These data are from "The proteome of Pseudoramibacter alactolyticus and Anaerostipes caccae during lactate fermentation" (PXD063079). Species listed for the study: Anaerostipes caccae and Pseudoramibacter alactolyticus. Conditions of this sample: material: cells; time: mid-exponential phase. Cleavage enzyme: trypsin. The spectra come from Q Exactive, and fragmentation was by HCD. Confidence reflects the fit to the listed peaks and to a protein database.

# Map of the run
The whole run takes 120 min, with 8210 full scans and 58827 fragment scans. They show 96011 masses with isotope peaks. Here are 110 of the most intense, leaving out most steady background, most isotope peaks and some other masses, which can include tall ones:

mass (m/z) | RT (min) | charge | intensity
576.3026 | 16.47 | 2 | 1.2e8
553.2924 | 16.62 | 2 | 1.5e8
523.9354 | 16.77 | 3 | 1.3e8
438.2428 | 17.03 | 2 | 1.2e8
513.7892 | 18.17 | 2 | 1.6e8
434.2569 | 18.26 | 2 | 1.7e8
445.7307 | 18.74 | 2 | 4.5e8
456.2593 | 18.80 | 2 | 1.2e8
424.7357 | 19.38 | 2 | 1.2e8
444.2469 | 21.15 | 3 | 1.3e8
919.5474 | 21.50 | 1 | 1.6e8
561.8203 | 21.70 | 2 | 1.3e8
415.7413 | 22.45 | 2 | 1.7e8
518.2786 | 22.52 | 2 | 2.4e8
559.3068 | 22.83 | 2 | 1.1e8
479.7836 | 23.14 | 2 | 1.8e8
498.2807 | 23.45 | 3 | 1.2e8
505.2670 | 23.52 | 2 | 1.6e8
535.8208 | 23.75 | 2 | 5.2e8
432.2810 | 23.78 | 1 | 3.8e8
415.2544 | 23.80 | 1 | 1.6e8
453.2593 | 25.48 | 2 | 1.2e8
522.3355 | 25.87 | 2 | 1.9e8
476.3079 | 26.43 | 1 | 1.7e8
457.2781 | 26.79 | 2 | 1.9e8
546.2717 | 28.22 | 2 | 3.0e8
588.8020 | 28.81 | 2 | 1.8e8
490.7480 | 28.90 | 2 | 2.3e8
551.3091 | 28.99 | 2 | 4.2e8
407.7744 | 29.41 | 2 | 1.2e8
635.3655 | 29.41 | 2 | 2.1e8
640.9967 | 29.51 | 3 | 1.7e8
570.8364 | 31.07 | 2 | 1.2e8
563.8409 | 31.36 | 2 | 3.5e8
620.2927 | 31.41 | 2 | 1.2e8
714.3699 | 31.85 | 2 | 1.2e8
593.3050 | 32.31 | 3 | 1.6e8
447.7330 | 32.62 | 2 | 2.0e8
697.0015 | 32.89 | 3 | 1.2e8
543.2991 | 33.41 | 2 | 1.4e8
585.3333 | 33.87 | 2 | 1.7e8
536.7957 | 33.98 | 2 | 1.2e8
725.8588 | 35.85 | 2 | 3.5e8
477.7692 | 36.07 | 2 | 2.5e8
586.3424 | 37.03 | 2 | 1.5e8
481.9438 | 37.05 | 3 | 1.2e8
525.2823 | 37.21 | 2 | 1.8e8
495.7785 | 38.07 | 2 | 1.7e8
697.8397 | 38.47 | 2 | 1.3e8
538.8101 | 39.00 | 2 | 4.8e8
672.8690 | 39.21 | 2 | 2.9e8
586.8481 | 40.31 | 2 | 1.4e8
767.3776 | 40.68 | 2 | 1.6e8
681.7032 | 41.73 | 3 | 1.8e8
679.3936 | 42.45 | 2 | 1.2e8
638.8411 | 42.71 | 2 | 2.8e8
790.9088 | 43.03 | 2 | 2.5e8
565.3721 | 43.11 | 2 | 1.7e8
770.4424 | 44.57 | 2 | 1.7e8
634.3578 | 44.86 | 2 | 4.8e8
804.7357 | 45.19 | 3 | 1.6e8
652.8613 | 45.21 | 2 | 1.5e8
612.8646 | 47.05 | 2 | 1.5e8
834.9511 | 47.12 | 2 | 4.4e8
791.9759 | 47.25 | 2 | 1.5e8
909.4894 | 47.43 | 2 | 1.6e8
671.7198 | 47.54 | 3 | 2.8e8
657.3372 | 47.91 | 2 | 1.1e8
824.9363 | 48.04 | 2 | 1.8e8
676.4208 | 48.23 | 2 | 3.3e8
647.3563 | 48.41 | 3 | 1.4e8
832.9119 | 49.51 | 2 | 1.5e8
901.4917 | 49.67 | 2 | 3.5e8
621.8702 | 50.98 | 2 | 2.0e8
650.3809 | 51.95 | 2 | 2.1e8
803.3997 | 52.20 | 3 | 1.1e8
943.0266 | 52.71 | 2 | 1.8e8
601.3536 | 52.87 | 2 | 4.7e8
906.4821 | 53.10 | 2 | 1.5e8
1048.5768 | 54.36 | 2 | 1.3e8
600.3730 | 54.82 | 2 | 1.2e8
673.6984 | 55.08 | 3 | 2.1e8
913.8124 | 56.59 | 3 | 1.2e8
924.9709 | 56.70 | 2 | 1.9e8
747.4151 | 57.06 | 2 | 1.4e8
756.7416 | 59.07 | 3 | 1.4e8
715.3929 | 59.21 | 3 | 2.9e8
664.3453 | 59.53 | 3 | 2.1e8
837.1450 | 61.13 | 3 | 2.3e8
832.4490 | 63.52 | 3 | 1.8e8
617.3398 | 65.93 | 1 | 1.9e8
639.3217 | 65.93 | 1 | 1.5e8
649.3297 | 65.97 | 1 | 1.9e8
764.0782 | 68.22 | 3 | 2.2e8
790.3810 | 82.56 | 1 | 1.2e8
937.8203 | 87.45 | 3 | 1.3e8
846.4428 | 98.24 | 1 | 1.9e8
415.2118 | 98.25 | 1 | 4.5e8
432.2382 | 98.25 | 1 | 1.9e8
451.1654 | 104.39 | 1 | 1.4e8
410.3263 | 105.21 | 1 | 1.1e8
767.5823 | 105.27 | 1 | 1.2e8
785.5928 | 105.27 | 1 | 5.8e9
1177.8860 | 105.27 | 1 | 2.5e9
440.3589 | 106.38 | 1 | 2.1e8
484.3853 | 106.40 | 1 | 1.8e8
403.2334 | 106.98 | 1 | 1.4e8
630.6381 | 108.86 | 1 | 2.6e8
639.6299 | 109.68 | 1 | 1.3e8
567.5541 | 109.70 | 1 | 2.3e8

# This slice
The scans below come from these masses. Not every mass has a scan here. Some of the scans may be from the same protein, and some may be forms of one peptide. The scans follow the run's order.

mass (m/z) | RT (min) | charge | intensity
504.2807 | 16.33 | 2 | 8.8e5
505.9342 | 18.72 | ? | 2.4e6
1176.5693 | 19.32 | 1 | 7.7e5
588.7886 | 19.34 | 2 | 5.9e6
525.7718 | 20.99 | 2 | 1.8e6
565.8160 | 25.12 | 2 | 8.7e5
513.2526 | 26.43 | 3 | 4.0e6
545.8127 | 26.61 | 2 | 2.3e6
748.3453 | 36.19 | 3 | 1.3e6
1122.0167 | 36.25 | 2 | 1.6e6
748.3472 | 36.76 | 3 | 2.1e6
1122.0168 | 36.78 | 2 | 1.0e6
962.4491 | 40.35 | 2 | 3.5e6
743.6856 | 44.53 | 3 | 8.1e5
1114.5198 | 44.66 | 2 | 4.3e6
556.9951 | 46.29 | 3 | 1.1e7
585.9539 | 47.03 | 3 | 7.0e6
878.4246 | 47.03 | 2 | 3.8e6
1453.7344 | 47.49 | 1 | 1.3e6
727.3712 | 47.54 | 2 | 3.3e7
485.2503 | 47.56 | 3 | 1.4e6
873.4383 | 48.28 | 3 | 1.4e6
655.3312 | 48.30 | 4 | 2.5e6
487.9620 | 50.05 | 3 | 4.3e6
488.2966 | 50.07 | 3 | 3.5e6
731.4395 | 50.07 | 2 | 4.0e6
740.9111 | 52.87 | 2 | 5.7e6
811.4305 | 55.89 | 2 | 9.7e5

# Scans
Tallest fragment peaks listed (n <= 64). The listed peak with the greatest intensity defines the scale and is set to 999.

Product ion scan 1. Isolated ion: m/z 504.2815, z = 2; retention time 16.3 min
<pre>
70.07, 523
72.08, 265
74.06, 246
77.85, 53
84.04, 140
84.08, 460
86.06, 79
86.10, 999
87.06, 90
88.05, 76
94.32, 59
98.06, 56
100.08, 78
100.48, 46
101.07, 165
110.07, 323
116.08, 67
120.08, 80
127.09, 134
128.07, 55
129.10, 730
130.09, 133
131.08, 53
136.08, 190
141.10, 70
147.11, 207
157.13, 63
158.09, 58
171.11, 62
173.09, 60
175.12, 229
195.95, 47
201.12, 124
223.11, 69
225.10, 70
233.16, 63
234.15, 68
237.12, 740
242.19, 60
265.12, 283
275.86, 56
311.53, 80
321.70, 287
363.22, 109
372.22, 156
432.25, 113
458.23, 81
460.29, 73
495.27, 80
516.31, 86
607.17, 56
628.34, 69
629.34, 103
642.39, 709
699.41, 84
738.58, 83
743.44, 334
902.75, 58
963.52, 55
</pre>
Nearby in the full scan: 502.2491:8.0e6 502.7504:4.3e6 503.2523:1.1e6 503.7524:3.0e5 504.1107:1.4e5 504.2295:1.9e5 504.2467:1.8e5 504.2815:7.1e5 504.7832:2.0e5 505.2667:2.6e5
Fragment ions: y1 +R = 175.12, y3 +KE = 432.25, y5 +PI = 642.39, y5 2+ = 321.70, y6 +T = 743.44, y6 2+ = 372.22, b2 +TY = 265.12, y1-NH3 = 158.09, y6-H2O 2+ = 363.22, a1 = 74.06, a2 = 237.12, parent-H2O 2+ = 495.27, IK internal = 242.19, immonium P = 70.07, immonium E-H2O = 84.04, immonium K-NH3 = 84.08, immonium L/I = 86.10, immonium Y = 136.08
Top candidate: TYTPIKER [0.40]

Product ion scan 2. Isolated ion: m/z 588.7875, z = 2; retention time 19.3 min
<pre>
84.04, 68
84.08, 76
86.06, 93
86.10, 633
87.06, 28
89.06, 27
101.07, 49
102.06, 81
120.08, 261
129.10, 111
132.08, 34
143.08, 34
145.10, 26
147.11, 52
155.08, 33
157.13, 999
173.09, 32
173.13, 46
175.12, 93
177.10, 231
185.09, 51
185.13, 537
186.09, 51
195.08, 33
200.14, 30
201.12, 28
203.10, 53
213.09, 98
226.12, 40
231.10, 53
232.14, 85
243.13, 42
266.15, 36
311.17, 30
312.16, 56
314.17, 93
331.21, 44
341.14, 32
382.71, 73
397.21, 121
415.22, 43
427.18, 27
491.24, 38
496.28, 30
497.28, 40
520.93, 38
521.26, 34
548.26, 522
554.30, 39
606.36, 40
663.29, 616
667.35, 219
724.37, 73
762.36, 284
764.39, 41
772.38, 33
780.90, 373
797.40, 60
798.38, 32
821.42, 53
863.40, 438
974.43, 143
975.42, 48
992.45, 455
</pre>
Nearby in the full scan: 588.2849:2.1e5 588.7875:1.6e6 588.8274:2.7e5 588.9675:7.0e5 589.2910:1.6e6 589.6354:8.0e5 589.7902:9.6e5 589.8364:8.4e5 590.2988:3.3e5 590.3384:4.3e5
Fragment ions: y1 +R = 175.12, y2 +G = 232.14, y3 +V = 331.21, y4 +C(cam) = 491.24, y5 +G = 548.26, y6 +D = 663.29, y7 +V = 762.36, y8 +T = 863.40, y9 +E = 992.45, b2 +AI = 185.13, b3 +E = 314.17, b4 +T = 415.22, y9-H2O = 974.43, y9-NH3 = 975.42, b4-H2O = 397.21, b5-H2O = 496.28, a2 = 157.13, TV-CO internal = 173.13, TV internal = 201.12, ET-CO internal = 203.10, ET-H2O internal = 213.09, ET internal = 231.10, IE internal = 243.13, immonium E-H2O = 84.04, immonium L/I = 86.10, immonium E = 102.06
Top candidate: AIETVDGC(cam)VGR [0.99]

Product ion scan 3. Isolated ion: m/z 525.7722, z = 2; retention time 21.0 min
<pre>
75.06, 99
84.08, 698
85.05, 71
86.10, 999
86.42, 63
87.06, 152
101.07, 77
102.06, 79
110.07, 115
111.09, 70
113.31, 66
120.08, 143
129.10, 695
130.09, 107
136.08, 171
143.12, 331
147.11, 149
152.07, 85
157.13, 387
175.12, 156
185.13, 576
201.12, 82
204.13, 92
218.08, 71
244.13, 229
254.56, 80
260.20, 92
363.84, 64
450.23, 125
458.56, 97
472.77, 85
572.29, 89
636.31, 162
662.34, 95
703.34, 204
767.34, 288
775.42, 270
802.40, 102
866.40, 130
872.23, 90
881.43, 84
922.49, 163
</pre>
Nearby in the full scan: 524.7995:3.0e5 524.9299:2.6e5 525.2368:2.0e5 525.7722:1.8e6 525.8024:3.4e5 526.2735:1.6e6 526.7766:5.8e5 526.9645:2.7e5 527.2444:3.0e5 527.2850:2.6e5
Fragment ions: y1 +K = 147.11, y4 +GVM(ox) = 450.23, y6 +GE = 636.31, y7 +M = 767.34, y8 +V = 866.40, b2 +AL = 185.13, y1-H2O = 129.10, y1-NH3 = 130.09, a2 = 157.13, immonium K-NH3 = 84.08, immonium L/I = 86.10, immonium E = 102.06
Top candidate: ALVMGEGVM(ox)K [0.99]

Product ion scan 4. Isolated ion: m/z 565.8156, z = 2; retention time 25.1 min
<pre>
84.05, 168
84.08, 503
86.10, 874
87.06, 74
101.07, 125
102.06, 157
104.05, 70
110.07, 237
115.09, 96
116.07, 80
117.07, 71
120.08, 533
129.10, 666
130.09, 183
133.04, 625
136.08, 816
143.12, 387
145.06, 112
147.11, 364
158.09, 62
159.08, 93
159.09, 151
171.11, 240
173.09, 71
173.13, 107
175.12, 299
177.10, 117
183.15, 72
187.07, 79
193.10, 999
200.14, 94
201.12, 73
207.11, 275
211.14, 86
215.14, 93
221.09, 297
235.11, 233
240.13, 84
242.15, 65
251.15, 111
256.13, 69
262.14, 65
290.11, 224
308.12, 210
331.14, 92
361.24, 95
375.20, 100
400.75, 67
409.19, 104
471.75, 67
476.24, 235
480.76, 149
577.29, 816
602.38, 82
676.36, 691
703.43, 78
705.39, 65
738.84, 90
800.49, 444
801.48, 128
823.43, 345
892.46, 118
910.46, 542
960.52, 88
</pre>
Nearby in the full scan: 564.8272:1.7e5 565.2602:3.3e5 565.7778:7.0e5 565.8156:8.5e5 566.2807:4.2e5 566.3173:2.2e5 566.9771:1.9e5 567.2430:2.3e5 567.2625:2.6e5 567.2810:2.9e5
Fragment ions: y1 +K = 147.11, y3 +TI = 361.24, y6 +GAI = 602.38, y7 +T = 703.43, y8 +P = 800.49, y8 2+ = 400.75, y9 +C(cam) = 960.52, y9 2+ = 480.76, b2 +AV = 171.11, b3 +C(cam) = 331.14, y1-H2O = 129.10, y1-NH3 = 130.09, y9-H2O 2+ = 471.75, a2 = 143.12, GAI internal = 242.15, PTG internal = 256.13, immonium K-NH3 = 84.08, immonium L/I = 86.10, immonium C(cam) = 133.04
Top candidate: AVC(cam)PTGAITIK [0.99]

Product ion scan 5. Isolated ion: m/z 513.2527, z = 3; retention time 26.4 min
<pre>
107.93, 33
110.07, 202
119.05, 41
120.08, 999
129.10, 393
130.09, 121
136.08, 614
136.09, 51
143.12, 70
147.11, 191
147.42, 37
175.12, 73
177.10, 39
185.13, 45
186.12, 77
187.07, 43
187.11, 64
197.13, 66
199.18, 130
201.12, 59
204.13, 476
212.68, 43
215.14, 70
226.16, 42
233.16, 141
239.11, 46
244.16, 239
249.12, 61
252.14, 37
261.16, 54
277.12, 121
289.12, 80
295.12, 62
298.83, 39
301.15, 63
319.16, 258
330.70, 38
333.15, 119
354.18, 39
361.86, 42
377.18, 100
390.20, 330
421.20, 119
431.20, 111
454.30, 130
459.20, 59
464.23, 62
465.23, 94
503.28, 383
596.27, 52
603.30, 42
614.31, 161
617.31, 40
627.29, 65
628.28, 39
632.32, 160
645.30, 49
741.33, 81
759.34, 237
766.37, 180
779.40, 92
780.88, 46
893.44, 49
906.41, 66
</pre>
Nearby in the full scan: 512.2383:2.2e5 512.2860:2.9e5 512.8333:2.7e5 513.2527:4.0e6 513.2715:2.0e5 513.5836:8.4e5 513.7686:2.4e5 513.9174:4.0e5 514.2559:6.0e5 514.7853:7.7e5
Fragment ions: y1 +K = 147.11, y2 +G = 204.13, y3 +D = 319.16, y4 +A = 390.20, y5 +L = 503.28, y5 2+ = 252.14, y6 +E = 632.32, y7 +F = 779.40, y8 +N = 893.44, b4 = 459.20, b6 +SV = 645.30, b7 +N = 759.34, b8 +F = 906.41, y1-H2O = 129.10, y1-NH3 = 130.09, y2-H2O = 186.12, y2-NH3 = 187.11, y3-H2O = 301.15, y6-H2O = 614.31, b6-H2O = 627.29, b7-H2O = 741.33, a4 = 431.20, LA internal = 185.13, TH internal = 239.11, FE-CO internal = 249.12, FE internal = 277.12, immonium H = 110.07, immonium F = 120.08, immonium Y = 136.08
Top candidate: YGTHSVNFELADGK [0.90]

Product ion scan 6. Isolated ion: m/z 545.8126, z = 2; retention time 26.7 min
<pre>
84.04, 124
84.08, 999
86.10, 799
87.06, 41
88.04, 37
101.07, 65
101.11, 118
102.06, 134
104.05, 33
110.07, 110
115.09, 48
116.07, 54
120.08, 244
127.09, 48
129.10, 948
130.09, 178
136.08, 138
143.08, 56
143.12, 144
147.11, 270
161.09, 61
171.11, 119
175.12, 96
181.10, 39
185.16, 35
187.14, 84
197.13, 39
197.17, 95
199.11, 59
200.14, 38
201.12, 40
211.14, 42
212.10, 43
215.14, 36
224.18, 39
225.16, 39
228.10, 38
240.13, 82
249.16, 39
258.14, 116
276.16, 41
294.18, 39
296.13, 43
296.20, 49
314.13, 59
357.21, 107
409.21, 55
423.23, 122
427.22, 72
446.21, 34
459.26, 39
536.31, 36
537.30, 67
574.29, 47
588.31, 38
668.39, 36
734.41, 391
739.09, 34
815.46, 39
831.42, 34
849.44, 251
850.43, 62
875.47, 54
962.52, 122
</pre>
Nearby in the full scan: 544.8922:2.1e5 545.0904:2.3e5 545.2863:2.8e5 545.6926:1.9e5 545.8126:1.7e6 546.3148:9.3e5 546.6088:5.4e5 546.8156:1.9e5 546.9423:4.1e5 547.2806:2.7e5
Fragment ions: y1 +K = 147.11, y2 +E = 276.16, y3 +F = 423.23, y4 +L = 536.31, y6 +PT = 734.41, y7 +D = 849.44, y8 +I = 962.52, b3 +KID = 357.21, b6 +PTL = 668.39, b7 +F = 815.46, y1-H2O = 129.10, y1-NH3 = 130.09, y2-H2O = 258.14, y7-H2O = 831.42, b2-H2O = 224.18, b2-NH3 = 225.16, a1 = 101.11, parent-NH3 2+ = 537.30, DPT-H2O internal = 296.13, DPT internal = 314.13, IDPT internal = 427.22, PTLF internal = 459.26, PTLFE internal = 588.31, immonium E-H2O = 84.04, immonium K-NH3 = 84.08, immonium L/I = 86.10, immonium D = 88.04, immonium E = 102.06, immonium F = 120.08
Top candidate: KIDPTLFEK [0.99]

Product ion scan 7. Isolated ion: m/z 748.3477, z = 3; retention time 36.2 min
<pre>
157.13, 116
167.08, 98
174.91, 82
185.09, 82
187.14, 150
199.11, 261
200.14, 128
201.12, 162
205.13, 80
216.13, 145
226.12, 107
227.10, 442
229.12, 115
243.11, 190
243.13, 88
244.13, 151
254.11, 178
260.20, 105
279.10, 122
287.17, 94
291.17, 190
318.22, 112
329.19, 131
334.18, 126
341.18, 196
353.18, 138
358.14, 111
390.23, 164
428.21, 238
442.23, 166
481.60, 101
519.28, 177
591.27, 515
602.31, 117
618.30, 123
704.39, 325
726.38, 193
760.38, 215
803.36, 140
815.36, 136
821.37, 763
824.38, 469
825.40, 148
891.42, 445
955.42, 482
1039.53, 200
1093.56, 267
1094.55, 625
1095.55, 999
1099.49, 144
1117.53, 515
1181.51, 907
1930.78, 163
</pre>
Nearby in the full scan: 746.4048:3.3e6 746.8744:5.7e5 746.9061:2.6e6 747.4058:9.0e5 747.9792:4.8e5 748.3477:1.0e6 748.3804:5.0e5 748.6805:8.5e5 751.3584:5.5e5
Fragment ions: y3 +GSK = 291.17, y4 +V = 390.23, y5 +E = 519.28, y8 +SAM(ox) = 824.38, y9 +M = 955.42, y11 +PE = 1181.51, y11 2+ = 591.27, b2 +SP = 185.09, b5 +SVA = 442.23, b8 +TYD = 821.37, y2-H2O = 216.13, y6-CH4SO = 602.31, y9-CH4SO = 891.42, b2-H2O = 167.08, b3-H2O = 254.11, b4-H2O = 353.18, b8-H2O = 803.36, a3 = 244.13, PEM internal = 358.14
Top candidate: SPSVATYDLQPEMSAM(ox)EVGSK [0.90]

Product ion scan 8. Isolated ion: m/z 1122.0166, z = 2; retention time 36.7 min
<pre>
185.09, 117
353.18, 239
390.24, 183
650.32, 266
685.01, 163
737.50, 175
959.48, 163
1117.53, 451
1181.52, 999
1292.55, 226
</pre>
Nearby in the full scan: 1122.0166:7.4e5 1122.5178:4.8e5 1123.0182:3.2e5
The same neutral mass as scan 7, at another charge and at about the same time. A modification may sit on another residue here, which would move the fragments between the two sites. The peaks in common include that scan's b2, y4 and y11.
Fragment ions: y4 = 390.24, y6 +ME = 650.32, y11 = 1181.52, b2 +SP = 185.09, y11-CH4SO = 1117.53, y12-NH3 = 1292.55, b4-H2O = 353.18
Top candidate: SPSVATYDLQPEM(ox)SAMEVGSK [0.55]

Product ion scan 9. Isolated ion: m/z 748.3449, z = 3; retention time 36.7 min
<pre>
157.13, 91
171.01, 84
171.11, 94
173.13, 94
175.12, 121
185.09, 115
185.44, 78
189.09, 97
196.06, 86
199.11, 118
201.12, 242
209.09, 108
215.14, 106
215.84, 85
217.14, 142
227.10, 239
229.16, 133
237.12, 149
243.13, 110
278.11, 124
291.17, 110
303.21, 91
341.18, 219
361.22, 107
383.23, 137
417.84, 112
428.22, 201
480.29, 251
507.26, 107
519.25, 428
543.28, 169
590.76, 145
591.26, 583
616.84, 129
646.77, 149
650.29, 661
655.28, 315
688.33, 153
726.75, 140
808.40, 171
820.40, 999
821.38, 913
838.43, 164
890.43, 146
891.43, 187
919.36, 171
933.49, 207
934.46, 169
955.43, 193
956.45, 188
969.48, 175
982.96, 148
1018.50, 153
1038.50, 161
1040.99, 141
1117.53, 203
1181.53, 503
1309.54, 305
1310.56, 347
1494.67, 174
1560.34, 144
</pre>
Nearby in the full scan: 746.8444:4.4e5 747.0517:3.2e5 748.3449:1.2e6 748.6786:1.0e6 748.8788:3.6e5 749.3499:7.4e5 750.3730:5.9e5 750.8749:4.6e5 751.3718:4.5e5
Same precursor as scan 7. A modification may sit on another residue here, which would move the fragments between the two sites. Recurring here: scan 7's b2, b8, y3, y9, y11 and y11 2+.
Fragment ions: y3 +GSK = 291.17, y8 = 808.40, y9 +M(ox) = 955.43, y11 +PE = 1181.53, y11 2+ = 591.26, y12 2+ +Q = 655.28, b2 +SP = 185.09, b6 = 543.28, b8 +YD = 821.38, b9 +L = 934.46, y11-CH4SO = 1117.53, y12-NH3 2+ = 646.77, b7-H2O = 688.33
Top candidate: SPSVATYDLQPEM(ox)SAMEVGSK [0.85] / SPSVATYDLQPEMSAM(ox)EVGSK [0.05]
Same sequence; the site is what is uncertain.
Probably mixed in: YNLTRQEC(cam)DEIAVMSQER [z=3] - y1 = 175.12, b2 = 278.11, y4 = 519.25, y5 = 650.29, y7 = 820.40, y8 = 933.49

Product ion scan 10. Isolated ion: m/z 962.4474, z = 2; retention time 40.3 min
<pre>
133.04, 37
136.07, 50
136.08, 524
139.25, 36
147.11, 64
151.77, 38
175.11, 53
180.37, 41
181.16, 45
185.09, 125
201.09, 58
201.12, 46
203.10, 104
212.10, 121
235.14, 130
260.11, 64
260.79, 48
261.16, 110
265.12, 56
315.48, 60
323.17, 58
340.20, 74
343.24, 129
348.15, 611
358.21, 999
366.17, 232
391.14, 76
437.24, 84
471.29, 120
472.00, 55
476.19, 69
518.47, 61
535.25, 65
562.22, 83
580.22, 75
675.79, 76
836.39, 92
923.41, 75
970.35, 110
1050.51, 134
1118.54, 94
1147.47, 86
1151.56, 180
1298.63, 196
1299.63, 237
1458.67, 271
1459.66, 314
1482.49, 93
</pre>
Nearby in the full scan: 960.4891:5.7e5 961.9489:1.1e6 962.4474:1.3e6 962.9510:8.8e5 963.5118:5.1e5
Fragment ions: y1 +K = 147.11, y2 +N = 261.16, y3 +P = 358.21, y4 +I = 471.29, y9 = 1050.51, y10 +T = 1151.56, y11 +F = 1298.63, b2 +TT = 203.10, b3 +Y = 366.17, y3-H2O = 340.20, b2-H2O = 185.09, b3-H2O = 348.15, b9-H2O = 1147.47, a2 = 175.11, PN internal = 212.10, VC(cam) internal = 260.11, TY internal = 265.12, immonium C(cam) = 133.04, immonium Y = 136.08, y11 13C = 1299.63
Top candidate: TTYVC(cam)FTEYDATIPNK via the M+1 peak [0.99]

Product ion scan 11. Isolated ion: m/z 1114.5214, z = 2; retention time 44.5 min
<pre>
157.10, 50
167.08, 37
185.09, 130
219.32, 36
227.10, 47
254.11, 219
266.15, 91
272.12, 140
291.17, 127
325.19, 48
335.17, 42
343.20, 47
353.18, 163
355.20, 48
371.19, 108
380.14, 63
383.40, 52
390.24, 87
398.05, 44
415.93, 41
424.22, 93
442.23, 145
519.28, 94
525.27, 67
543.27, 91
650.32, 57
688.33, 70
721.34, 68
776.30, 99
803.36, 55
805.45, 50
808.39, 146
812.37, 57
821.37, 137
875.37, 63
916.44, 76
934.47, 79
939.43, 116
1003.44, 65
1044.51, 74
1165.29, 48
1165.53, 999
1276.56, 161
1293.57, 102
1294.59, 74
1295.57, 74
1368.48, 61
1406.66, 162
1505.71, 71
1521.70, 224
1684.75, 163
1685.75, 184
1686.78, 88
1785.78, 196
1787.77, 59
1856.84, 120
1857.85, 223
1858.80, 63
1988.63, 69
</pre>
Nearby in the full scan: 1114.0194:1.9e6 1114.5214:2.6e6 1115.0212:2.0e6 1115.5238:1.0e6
Fragment ions: y3 +GSK = 291.17, y4 +V = 390.24, y5 +E = 519.28, y6 +M = 650.32, y7 +A = 721.34, y8 +S = 808.39, y9 +M = 939.43, y11 +PE = 1165.53, y12 +Q = 1293.57, y13 +L = 1406.66, y14 +D = 1521.70, y15 +Y = 1684.75, y16 +T = 1785.78, y17 +A = 1856.84, b2 +SP = 185.09, b3 +S = 272.12, b4 +V = 371.19, b5 +A = 442.23, b6 +T = 543.27, b8 +YD = 821.37, b9 +L = 934.47, y12-NH3 = 1276.56, b2-H2O = 167.08, b3-H2O = 254.11, b4-H2O = 353.18, b5-H2O = 424.22, b6-H2O = 525.27, b7-H2O = 688.33, b8-H2O = 803.36, b9-H2O = 916.44, b10-H2O = 1044.51, a2 = 157.10, a4 = 343.20, PE internal = 227.10, PSVA internal = 355.20, TYD internal = 380.14, y15 13C = 1685.75, y17 13C = 1857.85
Top candidate: SPSVATYDLQPEMSAMEVGSK via the M+1 peak [0.99]

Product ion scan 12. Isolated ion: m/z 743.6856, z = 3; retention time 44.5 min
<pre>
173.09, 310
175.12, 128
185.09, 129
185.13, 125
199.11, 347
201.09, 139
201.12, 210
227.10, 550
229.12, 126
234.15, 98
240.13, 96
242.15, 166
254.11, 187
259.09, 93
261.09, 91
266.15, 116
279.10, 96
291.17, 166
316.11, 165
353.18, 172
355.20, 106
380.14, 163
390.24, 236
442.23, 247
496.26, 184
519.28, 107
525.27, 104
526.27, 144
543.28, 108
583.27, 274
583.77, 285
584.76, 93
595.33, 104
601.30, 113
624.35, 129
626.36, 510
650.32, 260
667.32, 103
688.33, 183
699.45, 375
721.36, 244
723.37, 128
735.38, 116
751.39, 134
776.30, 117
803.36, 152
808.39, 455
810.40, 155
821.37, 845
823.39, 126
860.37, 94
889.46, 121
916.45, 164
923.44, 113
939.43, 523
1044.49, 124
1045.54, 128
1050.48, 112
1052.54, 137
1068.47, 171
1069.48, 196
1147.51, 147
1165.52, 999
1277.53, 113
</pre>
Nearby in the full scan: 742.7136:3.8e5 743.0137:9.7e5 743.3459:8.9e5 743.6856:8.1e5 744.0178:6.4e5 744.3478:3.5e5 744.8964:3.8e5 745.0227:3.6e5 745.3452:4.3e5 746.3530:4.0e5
Fragment ions: y2 +SK = 234.15, y3 +G = 291.17, y4 +V = 390.24, y5 +E = 519.28, y6 +M = 650.32, y7 +A = 721.36, y8 +S = 808.39, y9 +M = 939.43, y10 +E = 1068.47, y11 +P = 1165.52, y11 2+ = 583.27, b2 +SP = 185.09, b5 +SVA = 442.23, b6 +T = 543.28, b8 +YD = 821.37, y11-H2O = 1147.51, b3-H2O = 254.11, b4-H2O = 353.18, b6-H2O = 525.27, b7-H2O = 688.33, b8-H2O = 803.36, b9-H2O = 916.45, b10-H2O = 1044.49, AT internal = 173.09, PE-CO internal = 199.11, DL-CO internal = 201.12, PE internal = 227.10, DL internal = 229.12, LQ internal = 242.15, EM internal = 261.09, YD internal = 279.10, PSVA internal = 355.20, TYD internal = 380.14, b6-H2O 13C = 526.27, y11 2+ 13C = 583.77, y10 13C = 1069.48
Top candidate: SPSVATYDLQPEMSAMEVGSK via the M+2 peak [0.99]

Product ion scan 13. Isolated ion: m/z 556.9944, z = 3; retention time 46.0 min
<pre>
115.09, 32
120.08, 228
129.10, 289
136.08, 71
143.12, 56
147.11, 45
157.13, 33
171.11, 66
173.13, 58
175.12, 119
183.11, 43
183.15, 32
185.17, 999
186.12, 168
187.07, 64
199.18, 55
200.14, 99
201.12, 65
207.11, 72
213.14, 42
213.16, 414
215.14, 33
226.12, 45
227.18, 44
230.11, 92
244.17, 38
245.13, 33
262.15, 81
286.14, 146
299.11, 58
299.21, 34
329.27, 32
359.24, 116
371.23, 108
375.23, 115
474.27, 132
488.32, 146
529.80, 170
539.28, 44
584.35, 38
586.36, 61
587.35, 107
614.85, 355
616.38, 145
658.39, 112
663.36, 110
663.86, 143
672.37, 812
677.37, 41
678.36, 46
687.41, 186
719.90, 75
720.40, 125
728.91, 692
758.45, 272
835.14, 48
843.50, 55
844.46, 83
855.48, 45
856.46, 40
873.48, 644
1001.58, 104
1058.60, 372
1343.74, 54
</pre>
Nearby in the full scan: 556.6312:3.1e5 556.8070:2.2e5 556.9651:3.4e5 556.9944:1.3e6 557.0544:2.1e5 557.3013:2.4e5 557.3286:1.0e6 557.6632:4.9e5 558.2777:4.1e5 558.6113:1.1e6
Fragment ions: y1 +R = 175.12, y4 +ALD = 474.27, y7 +NQK = 844.46, y12 = 1343.74, y12 2+ = 672.37, y13 2+ +I = 728.91, b2 +VL = 213.16, y5-H2O = 584.35, y12-H2O 2+ = 663.36, y12-NH3 2+ = 663.86, y13-H2O 2+ = 719.90, y13-NH3 2+ = 720.40, a2 = 185.17, IG-CO internal = 143.12, IG internal = 171.11, SL-CO internal = 173.13, SL-H2O internal = 183.11, LI-CO internal = 199.18, KA internal = 200.14, SL internal = 201.12, LI internal = 227.18
Top candidate: VLIGIESLNQKALDR [0.55]

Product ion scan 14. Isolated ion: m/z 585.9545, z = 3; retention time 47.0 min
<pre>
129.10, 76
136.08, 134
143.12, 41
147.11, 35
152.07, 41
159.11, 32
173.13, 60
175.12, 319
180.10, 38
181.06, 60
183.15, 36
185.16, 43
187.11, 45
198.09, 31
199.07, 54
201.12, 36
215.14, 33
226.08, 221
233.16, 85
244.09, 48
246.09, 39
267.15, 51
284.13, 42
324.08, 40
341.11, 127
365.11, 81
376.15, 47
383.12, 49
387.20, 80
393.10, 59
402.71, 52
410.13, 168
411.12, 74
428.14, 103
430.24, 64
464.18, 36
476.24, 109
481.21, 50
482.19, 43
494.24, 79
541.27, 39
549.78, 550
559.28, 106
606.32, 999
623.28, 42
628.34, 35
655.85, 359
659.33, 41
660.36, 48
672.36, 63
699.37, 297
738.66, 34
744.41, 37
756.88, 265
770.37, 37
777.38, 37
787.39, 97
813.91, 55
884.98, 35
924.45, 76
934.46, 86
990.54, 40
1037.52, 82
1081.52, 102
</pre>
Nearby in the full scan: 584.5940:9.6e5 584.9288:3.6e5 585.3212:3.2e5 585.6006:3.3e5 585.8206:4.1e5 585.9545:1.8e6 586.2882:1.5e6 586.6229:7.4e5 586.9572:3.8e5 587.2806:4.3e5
Fragment ions: y1 +R = 175.12, y3 +PD = 387.20, y6 2+ +NFR = 402.71, y7 2+ +F = 476.24, y8 2+ +F = 549.78, y9 2+ +I = 606.32, y10 2+ +V = 655.85, y11 2+ +S = 699.37, y12 2+ +D = 756.88, y13 2+ +N = 813.91, b2 +EN = 244.09, y5-H2O = 672.36, y6-NH3 = 787.39, y7-NH3 = 934.46, y8-NH3 = 1081.52, b2-H2O = 226.08, b3-H2O = 341.11, b4-H2O = 428.14, SV-CO internal = 159.11, SV internal = 187.11
Top candidate: ENDSVIFFNFRPDR [0.99]

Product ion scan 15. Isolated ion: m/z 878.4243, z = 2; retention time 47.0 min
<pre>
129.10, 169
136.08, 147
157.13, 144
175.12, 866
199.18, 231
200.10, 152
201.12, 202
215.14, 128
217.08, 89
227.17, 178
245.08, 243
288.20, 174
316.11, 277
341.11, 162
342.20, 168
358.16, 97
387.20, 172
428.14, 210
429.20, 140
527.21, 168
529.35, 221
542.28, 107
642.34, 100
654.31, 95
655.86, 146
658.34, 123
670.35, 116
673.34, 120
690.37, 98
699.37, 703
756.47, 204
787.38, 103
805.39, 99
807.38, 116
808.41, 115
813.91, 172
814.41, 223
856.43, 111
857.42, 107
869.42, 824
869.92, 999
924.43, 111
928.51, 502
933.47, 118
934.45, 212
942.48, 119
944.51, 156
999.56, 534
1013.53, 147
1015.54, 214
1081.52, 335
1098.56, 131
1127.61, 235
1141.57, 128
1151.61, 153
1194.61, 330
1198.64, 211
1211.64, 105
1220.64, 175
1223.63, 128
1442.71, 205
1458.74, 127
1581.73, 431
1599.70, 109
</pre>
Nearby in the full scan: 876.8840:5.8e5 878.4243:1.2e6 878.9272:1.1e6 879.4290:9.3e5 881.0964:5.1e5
Same neutral mass as scan 14, in a different charge state and at about the same time. The peaks in common include that scan's y1, y3, y10 2+, y11 2+ and y13 2+.
Fragment ions: y1 +R = 175.12, y3 +PD = 387.20, y5 +FR = 690.37, y8 +FFN = 1098.56, y9 +I = 1211.64, y10 2+ +V = 655.86, y11 2+ +S = 699.37, y13 2+ +ND = 813.91, b13 = 1581.73, y5-NH3 = 673.34, y7-H2O = 933.47, y7-NH3 = 934.45, y8-NH3 = 1081.52, y9-NH3 = 1194.61, y13-NH3 2+ = 805.39, b3-H2O = 341.11, b4-H2O = 428.14, b5-H2O = 527.21, b7-H2O = 787.38, parent-H2O 2+ = 869.42, parent-NH3 2+ = 869.92, y13 2+ 13C = 814.41
Top candidate: ENDSVIFFNFRPDR [0.99]

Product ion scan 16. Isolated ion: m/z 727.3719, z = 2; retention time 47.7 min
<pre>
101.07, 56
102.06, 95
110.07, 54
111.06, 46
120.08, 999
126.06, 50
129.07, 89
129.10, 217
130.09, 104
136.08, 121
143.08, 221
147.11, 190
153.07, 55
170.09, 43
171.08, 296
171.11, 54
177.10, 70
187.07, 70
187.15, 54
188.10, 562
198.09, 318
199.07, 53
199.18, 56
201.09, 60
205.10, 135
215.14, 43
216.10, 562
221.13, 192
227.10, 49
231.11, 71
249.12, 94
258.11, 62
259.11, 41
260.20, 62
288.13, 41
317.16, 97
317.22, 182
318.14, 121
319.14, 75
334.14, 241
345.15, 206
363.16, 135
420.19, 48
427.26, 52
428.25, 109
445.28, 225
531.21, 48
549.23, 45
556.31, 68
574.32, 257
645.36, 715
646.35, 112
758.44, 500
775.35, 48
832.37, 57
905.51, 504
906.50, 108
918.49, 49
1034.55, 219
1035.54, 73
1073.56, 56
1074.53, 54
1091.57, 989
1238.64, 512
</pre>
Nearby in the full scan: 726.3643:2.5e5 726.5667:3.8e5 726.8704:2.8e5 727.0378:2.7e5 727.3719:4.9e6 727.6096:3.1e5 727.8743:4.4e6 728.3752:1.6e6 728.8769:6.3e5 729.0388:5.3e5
Fragment ions: y1 +K = 147.11, y2 +L = 260.20, y3 +G = 317.22, y4 +Q = 445.28, y5 +E = 574.32, y6 +A = 645.36, y7 +L = 758.44, y8 +F = 905.51, y9 +E = 1034.55, y10 +G = 1091.57, y11 +F = 1238.64, b2 +NT = 216.10, b3 +F = 363.16, b4 +G = 420.19, b5 +E = 549.23, y1-H2O = 129.10, y1-NH3 = 130.09, y4-NH3 = 428.25, y5-H2O = 556.31, y10-H2O = 1073.56, b2-H2O = 198.09, b2-NH3 = 199.07, b3-H2O = 345.15, a2 = 188.10, GL internal = 171.11, FG-CO internal = 177.10, GE internal = 187.07, AE internal = 201.09, FG internal = 205.10, TF-CO internal = 221.13, TF-H2O internal = 231.11, TF internal = 249.12, EQ internal = 258.11, FGE internal = 334.14, immonium Q = 101.07, immonium E = 102.06, immonium F = 120.08
Top candidate: NTFGEFLAEQGLK [0.99]

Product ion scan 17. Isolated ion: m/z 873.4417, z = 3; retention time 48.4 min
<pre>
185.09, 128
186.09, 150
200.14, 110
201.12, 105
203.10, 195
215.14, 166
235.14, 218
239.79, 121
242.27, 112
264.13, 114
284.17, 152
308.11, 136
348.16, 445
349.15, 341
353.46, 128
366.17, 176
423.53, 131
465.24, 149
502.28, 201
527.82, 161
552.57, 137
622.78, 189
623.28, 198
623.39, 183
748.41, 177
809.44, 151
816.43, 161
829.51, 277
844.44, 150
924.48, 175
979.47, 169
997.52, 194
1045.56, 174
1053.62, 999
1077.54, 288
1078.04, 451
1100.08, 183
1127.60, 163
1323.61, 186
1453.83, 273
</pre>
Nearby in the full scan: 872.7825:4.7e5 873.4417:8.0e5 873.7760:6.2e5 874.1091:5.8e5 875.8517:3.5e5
Fragment ions: y2 +HK = 284.17, y4 +AF = 502.28, y9 = 1053.62, y13 = 1453.83, y17 2+ = 997.52, y18 2+ +C(cam) = 1077.54, b2 +TT = 203.10, b3 +Y = 366.17, b4 +V = 465.24, b2-H2O = 185.09, b3-H2O = 348.16, y18 2+ 13C = 1078.04
Top candidate: TTYVC(cam)FTEYDATIPNKLVAFHK [0.90]

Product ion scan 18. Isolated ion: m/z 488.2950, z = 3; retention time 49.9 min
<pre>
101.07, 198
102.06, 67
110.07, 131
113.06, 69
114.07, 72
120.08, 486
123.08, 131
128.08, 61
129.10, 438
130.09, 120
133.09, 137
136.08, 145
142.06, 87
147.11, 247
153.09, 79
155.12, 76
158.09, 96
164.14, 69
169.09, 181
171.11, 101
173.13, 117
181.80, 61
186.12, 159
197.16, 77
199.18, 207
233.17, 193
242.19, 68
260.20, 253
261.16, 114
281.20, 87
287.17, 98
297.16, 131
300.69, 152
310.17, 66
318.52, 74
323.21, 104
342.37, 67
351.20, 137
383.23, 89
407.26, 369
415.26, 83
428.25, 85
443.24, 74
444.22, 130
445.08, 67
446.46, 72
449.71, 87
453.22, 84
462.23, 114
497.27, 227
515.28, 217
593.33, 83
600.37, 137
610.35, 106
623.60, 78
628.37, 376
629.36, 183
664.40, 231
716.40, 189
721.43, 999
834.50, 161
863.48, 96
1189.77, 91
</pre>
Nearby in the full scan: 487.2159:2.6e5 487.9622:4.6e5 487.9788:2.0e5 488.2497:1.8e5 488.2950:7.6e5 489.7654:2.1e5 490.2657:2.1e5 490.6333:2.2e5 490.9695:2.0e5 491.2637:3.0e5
Fragment ions: y1 +K = 147.11, y2 +L = 260.20, y3 +F = 407.26, y6 +GSI = 664.40, y7 +G = 721.43, y8 +L = 834.50, b2 +GK = 186.12, b4 +LE = 428.25, b5 +S = 515.28, b6 +I = 628.37, y1-H2O = 129.10, y1-NH3 = 130.09, y2-H2O = 242.19, b3-H2O = 281.20, b5-H2O = 497.27, b6-H2O = 610.35, b12-NH3 2+ = 593.33, a6 = 600.37, LG internal = 171.11, IF-CO internal = 233.17, IF internal = 261.16, immonium E = 102.06, immonium F = 120.08
Top candidate: GKLESILGGSIFLK via the M+1 peak [0.99]

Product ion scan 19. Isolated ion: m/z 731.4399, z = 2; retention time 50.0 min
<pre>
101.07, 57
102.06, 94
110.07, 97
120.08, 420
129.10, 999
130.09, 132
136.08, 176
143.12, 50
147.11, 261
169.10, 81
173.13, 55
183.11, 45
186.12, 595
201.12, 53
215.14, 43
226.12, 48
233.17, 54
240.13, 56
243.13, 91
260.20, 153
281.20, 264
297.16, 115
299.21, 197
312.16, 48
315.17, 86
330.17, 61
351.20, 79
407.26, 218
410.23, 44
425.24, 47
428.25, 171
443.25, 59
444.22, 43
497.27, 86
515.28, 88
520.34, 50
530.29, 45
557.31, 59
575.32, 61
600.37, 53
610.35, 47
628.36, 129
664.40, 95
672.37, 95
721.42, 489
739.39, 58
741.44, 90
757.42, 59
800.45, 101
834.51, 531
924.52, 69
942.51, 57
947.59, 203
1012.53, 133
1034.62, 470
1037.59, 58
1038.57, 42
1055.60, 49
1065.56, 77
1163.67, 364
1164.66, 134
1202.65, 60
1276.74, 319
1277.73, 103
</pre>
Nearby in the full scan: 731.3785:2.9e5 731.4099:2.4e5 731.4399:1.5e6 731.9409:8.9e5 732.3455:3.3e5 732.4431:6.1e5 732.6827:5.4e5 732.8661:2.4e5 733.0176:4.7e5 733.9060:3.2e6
Fragment ions: y1 +K = 147.11, y2 +L = 260.20, y3 +F = 407.26, y4 +I = 520.34, y6 +GS = 664.40, y7 +G = 721.42, y8 +L = 834.51, y9 +I = 947.59, y10 +S = 1034.62, y11 +E = 1163.67, y12 +L = 1276.74, b2 +GK = 186.12, b3 +L = 299.21, b4 +E = 428.25, b5 +S = 515.28, b6 +I = 628.36, b7 +L = 741.44, b11 = 1055.60, y1-H2O = 129.10, y1-NH3 = 130.09, b2-NH3 = 169.10, b3-H2O = 281.20, b4-H2O = 410.23, b5-H2O = 497.27, b6-H2O = 610.35, b10-H2O = 924.52, b11-H2O = 1037.59, b11-NH3 = 1038.57, a6 = 600.37, SI-CO internal = 173.13, SI-H2O internal = 183.11, SI internal = 201.12, LE-CO internal = 215.14, LE internal = 243.13, LES-H2O internal = 312.16, LGGS internal = 315.17, LES internal = 330.17, immonium E = 102.06, immonium F = 120.08
Top candidate: GKLESILGGSIFLK [0.99]

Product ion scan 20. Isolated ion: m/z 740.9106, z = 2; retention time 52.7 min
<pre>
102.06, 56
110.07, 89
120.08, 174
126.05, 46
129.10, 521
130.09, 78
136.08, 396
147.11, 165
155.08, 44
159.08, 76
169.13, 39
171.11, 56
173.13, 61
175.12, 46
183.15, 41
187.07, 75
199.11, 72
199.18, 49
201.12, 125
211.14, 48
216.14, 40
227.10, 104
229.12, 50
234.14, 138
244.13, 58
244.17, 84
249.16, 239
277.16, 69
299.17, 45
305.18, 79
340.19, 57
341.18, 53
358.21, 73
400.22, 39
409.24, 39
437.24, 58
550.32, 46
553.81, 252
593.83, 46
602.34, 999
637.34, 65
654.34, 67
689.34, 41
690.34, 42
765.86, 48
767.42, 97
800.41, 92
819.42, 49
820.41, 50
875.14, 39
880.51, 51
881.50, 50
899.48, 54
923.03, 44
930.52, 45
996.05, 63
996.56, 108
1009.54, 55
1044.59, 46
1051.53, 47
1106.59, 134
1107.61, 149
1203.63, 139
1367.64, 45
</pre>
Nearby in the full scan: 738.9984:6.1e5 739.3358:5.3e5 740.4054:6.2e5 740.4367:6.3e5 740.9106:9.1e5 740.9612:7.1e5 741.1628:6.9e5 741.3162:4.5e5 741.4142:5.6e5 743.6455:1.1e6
Fragment ions: y1 +K = 147.11, y2 +S = 234.14, y3 +A = 305.18, y6 +SYV = 654.34, y7 +L = 767.42, y8 +L = 880.51, y9 +E = 1009.54, y10 +P = 1106.59, y10 2+ = 553.81, y11 2+ +P = 602.34, b2 +YL = 277.16, y1-H2O = 129.10, y1-NH3 = 130.09, y2-H2O = 216.14, y11-NH3 2+ = 593.83, a2 = 249.16, AS internal = 159.08, VA internal = 171.11, LS-CO internal = 173.13, LP-CO internal = 183.15, PE-CO internal = 199.11, LS internal = 201.12, LP internal = 211.14, PE internal = 227.10, PEL internal = 340.19, LPPE internal = 437.24, PPELL internal = 550.32, immonium E = 102.06, immonium Y = 136.08
Top candidate: YLPPELLSYVASK via the M+1 peak [0.99]

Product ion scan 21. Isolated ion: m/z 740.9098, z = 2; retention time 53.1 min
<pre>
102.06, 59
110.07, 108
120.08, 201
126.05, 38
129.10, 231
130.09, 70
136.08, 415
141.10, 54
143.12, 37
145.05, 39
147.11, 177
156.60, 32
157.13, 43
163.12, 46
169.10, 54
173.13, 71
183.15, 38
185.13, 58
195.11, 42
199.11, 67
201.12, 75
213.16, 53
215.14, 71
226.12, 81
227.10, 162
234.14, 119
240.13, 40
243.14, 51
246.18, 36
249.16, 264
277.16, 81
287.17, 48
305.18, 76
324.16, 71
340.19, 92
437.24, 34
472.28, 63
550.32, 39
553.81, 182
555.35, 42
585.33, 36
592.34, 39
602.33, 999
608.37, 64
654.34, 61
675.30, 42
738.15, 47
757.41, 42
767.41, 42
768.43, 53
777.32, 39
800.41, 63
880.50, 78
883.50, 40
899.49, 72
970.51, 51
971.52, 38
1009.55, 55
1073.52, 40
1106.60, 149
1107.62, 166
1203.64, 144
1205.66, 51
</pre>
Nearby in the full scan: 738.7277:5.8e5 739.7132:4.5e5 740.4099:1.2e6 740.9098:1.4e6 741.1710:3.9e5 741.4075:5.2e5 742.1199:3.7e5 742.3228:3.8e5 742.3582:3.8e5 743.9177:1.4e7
Fragment ions: y1 +K = 147.11, y2 +S = 234.14, y3 +A = 305.18, y6 +SYV = 654.34, y8 +LL = 880.50, y9 +E = 1009.55, y10 +P = 1106.60, y10 2+ = 553.81, y11 +P = 1203.64, y11 2+ = 602.33, b2 +YL = 277.16, y1-H2O = 129.10, y1-NH3 = 130.09, y3-H2O = 287.17, a2 = 249.16, LS-CO internal = 173.13, PP internal = 195.11, PE-CO internal = 199.11, LS internal = 201.12, PE internal = 227.10, PPE internal = 324.16, PEL internal = 340.19, LPPE internal = 437.24, PPELL internal = 550.32, immonium E = 102.06, immonium Y = 136.08
Top candidate: YLPPELLSYVASK via the M+1 peak [0.99]

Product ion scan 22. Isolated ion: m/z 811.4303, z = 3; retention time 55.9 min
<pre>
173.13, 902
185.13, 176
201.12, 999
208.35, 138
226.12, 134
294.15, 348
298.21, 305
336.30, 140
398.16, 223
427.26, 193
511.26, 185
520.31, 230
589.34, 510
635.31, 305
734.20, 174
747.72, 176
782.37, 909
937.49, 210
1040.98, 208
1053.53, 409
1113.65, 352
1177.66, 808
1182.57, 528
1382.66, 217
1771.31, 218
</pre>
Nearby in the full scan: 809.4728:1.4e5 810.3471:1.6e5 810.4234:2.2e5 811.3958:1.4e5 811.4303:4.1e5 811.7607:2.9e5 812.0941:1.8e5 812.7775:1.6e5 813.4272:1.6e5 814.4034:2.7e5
Fragment ions: y6 = 635.31, y7 +F = 782.37, y10 +GTL = 1053.53, y11 +E = 1182.57, y13 +TV = 1382.66, b2 +IA = 185.13, b3 +L = 298.21, b9 = 937.49, PGEN internal = 398.16, ALLE internal = 427.26, PGENI internal = 511.26
Top candidate: IALLEPGENITVEGTLFNSGTEK [0.90]

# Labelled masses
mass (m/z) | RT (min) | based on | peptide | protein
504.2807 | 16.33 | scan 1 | TYTPIKER (only a guess) | Citrate synthase (B0M9K8), if the peptide is right
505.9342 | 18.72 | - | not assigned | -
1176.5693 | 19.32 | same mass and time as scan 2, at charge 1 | AIETVDGC(cam)VGR | gpmI
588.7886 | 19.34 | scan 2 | AIETVDGC(cam)VGR | gpmI
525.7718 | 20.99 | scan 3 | ALVMGEGVM(ox)K | gpmI
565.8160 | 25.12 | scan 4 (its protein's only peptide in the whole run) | AVC(cam)PTGAITIK | Hydrogenase, Fe-only (B0MDF8) (rests on one peptide)
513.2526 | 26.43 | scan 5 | YGTHSVNFELADGK | Lipoprotein (B0MB89)
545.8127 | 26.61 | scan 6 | KIDPTLFEK | Citrate synthase (B0M9K8)
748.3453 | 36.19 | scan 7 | SPSVATYDLQPEMSAM(ox)EVGSK | gpmI
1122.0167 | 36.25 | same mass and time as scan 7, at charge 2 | SPSVATYDLQPEMSAM(ox)EVGSK | gpmI
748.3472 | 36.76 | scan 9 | SPSVATYDLQPEM(ox)SAMEVGSK (site uncertain) | gpmI
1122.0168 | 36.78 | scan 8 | SPSVATYDLQPEM(ox)SAMEVGSK (uncertain) | gpmI, if the peptide is right
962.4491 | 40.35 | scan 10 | TTYVC(cam)FTEYDATIPNK via the M+1 peak | gpmI
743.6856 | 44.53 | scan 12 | SPSVATYDLQPEMSAMEVGSK via the M+2 peak | gpmI
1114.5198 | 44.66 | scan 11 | SPSVATYDLQPEMSAMEVGSK via the M+1 peak | gpmI
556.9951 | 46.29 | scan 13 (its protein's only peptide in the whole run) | VLIGIESLNQKALDR (uncertain) | Radical SAM domain protein (E6MGQ0), if the peptide is right (rests on one peptide)
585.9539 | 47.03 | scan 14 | ENDSVIFFNFRPDR | gpmI
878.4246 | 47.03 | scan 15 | ENDSVIFFNFRPDR | gpmI
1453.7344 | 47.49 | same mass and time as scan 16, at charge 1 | NTFGEFLAEQGLK | gpmI
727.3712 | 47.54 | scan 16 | NTFGEFLAEQGLK | gpmI
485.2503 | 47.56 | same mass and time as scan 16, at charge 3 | NTFGEFLAEQGLK | gpmI
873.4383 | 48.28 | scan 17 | TTYVC(cam)FTEYDATIPNKLVAFHK | gpmI
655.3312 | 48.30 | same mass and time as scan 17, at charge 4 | TTYVC(cam)FTEYDATIPNKLVAFHK | gpmI
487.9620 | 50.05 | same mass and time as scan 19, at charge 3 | GKLESILGGSIFLK | Lipoprotein (B0MB89)
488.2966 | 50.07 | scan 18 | GKLESILGGSIFLK via the M+1 peak | Lipoprotein (B0MB89)
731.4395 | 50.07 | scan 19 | GKLESILGGSIFLK | Lipoprotein (B0MB89)
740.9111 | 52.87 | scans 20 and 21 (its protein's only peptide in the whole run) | YLPPELLSYVASK via the M+1 peak | Respiratory-chain NADH dehydrogenase 24 Kd subunit (B0MDG0) (rests on one peptide)
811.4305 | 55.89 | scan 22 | IALLEPGENITVEGTLFNSGTEK | Lipoprotein (B0MB89)

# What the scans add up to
- Scans 2, 3, 7, 9, 10, 11, 12, 14, 15, 16 and 17: 7 peptides of 2,3-bisphosphoglycerate-independent phosphoglycerate mutase (gpmI, B0MGC9, Anaerostipes caccae). These scans cover residues 211-220, 257-270, 295-316, 321-333, 368-388 and 423-433 of its 520 residues. Scan 8 may belong here too.
- Scans 5, 18, 19 and 22: 3 peptides of Lipoprotein (ANACAC_00816, B0MB89, Anaerostipes caccae). These scans cover residues 84-97, 119-141 and 225-238 of its 286 residues.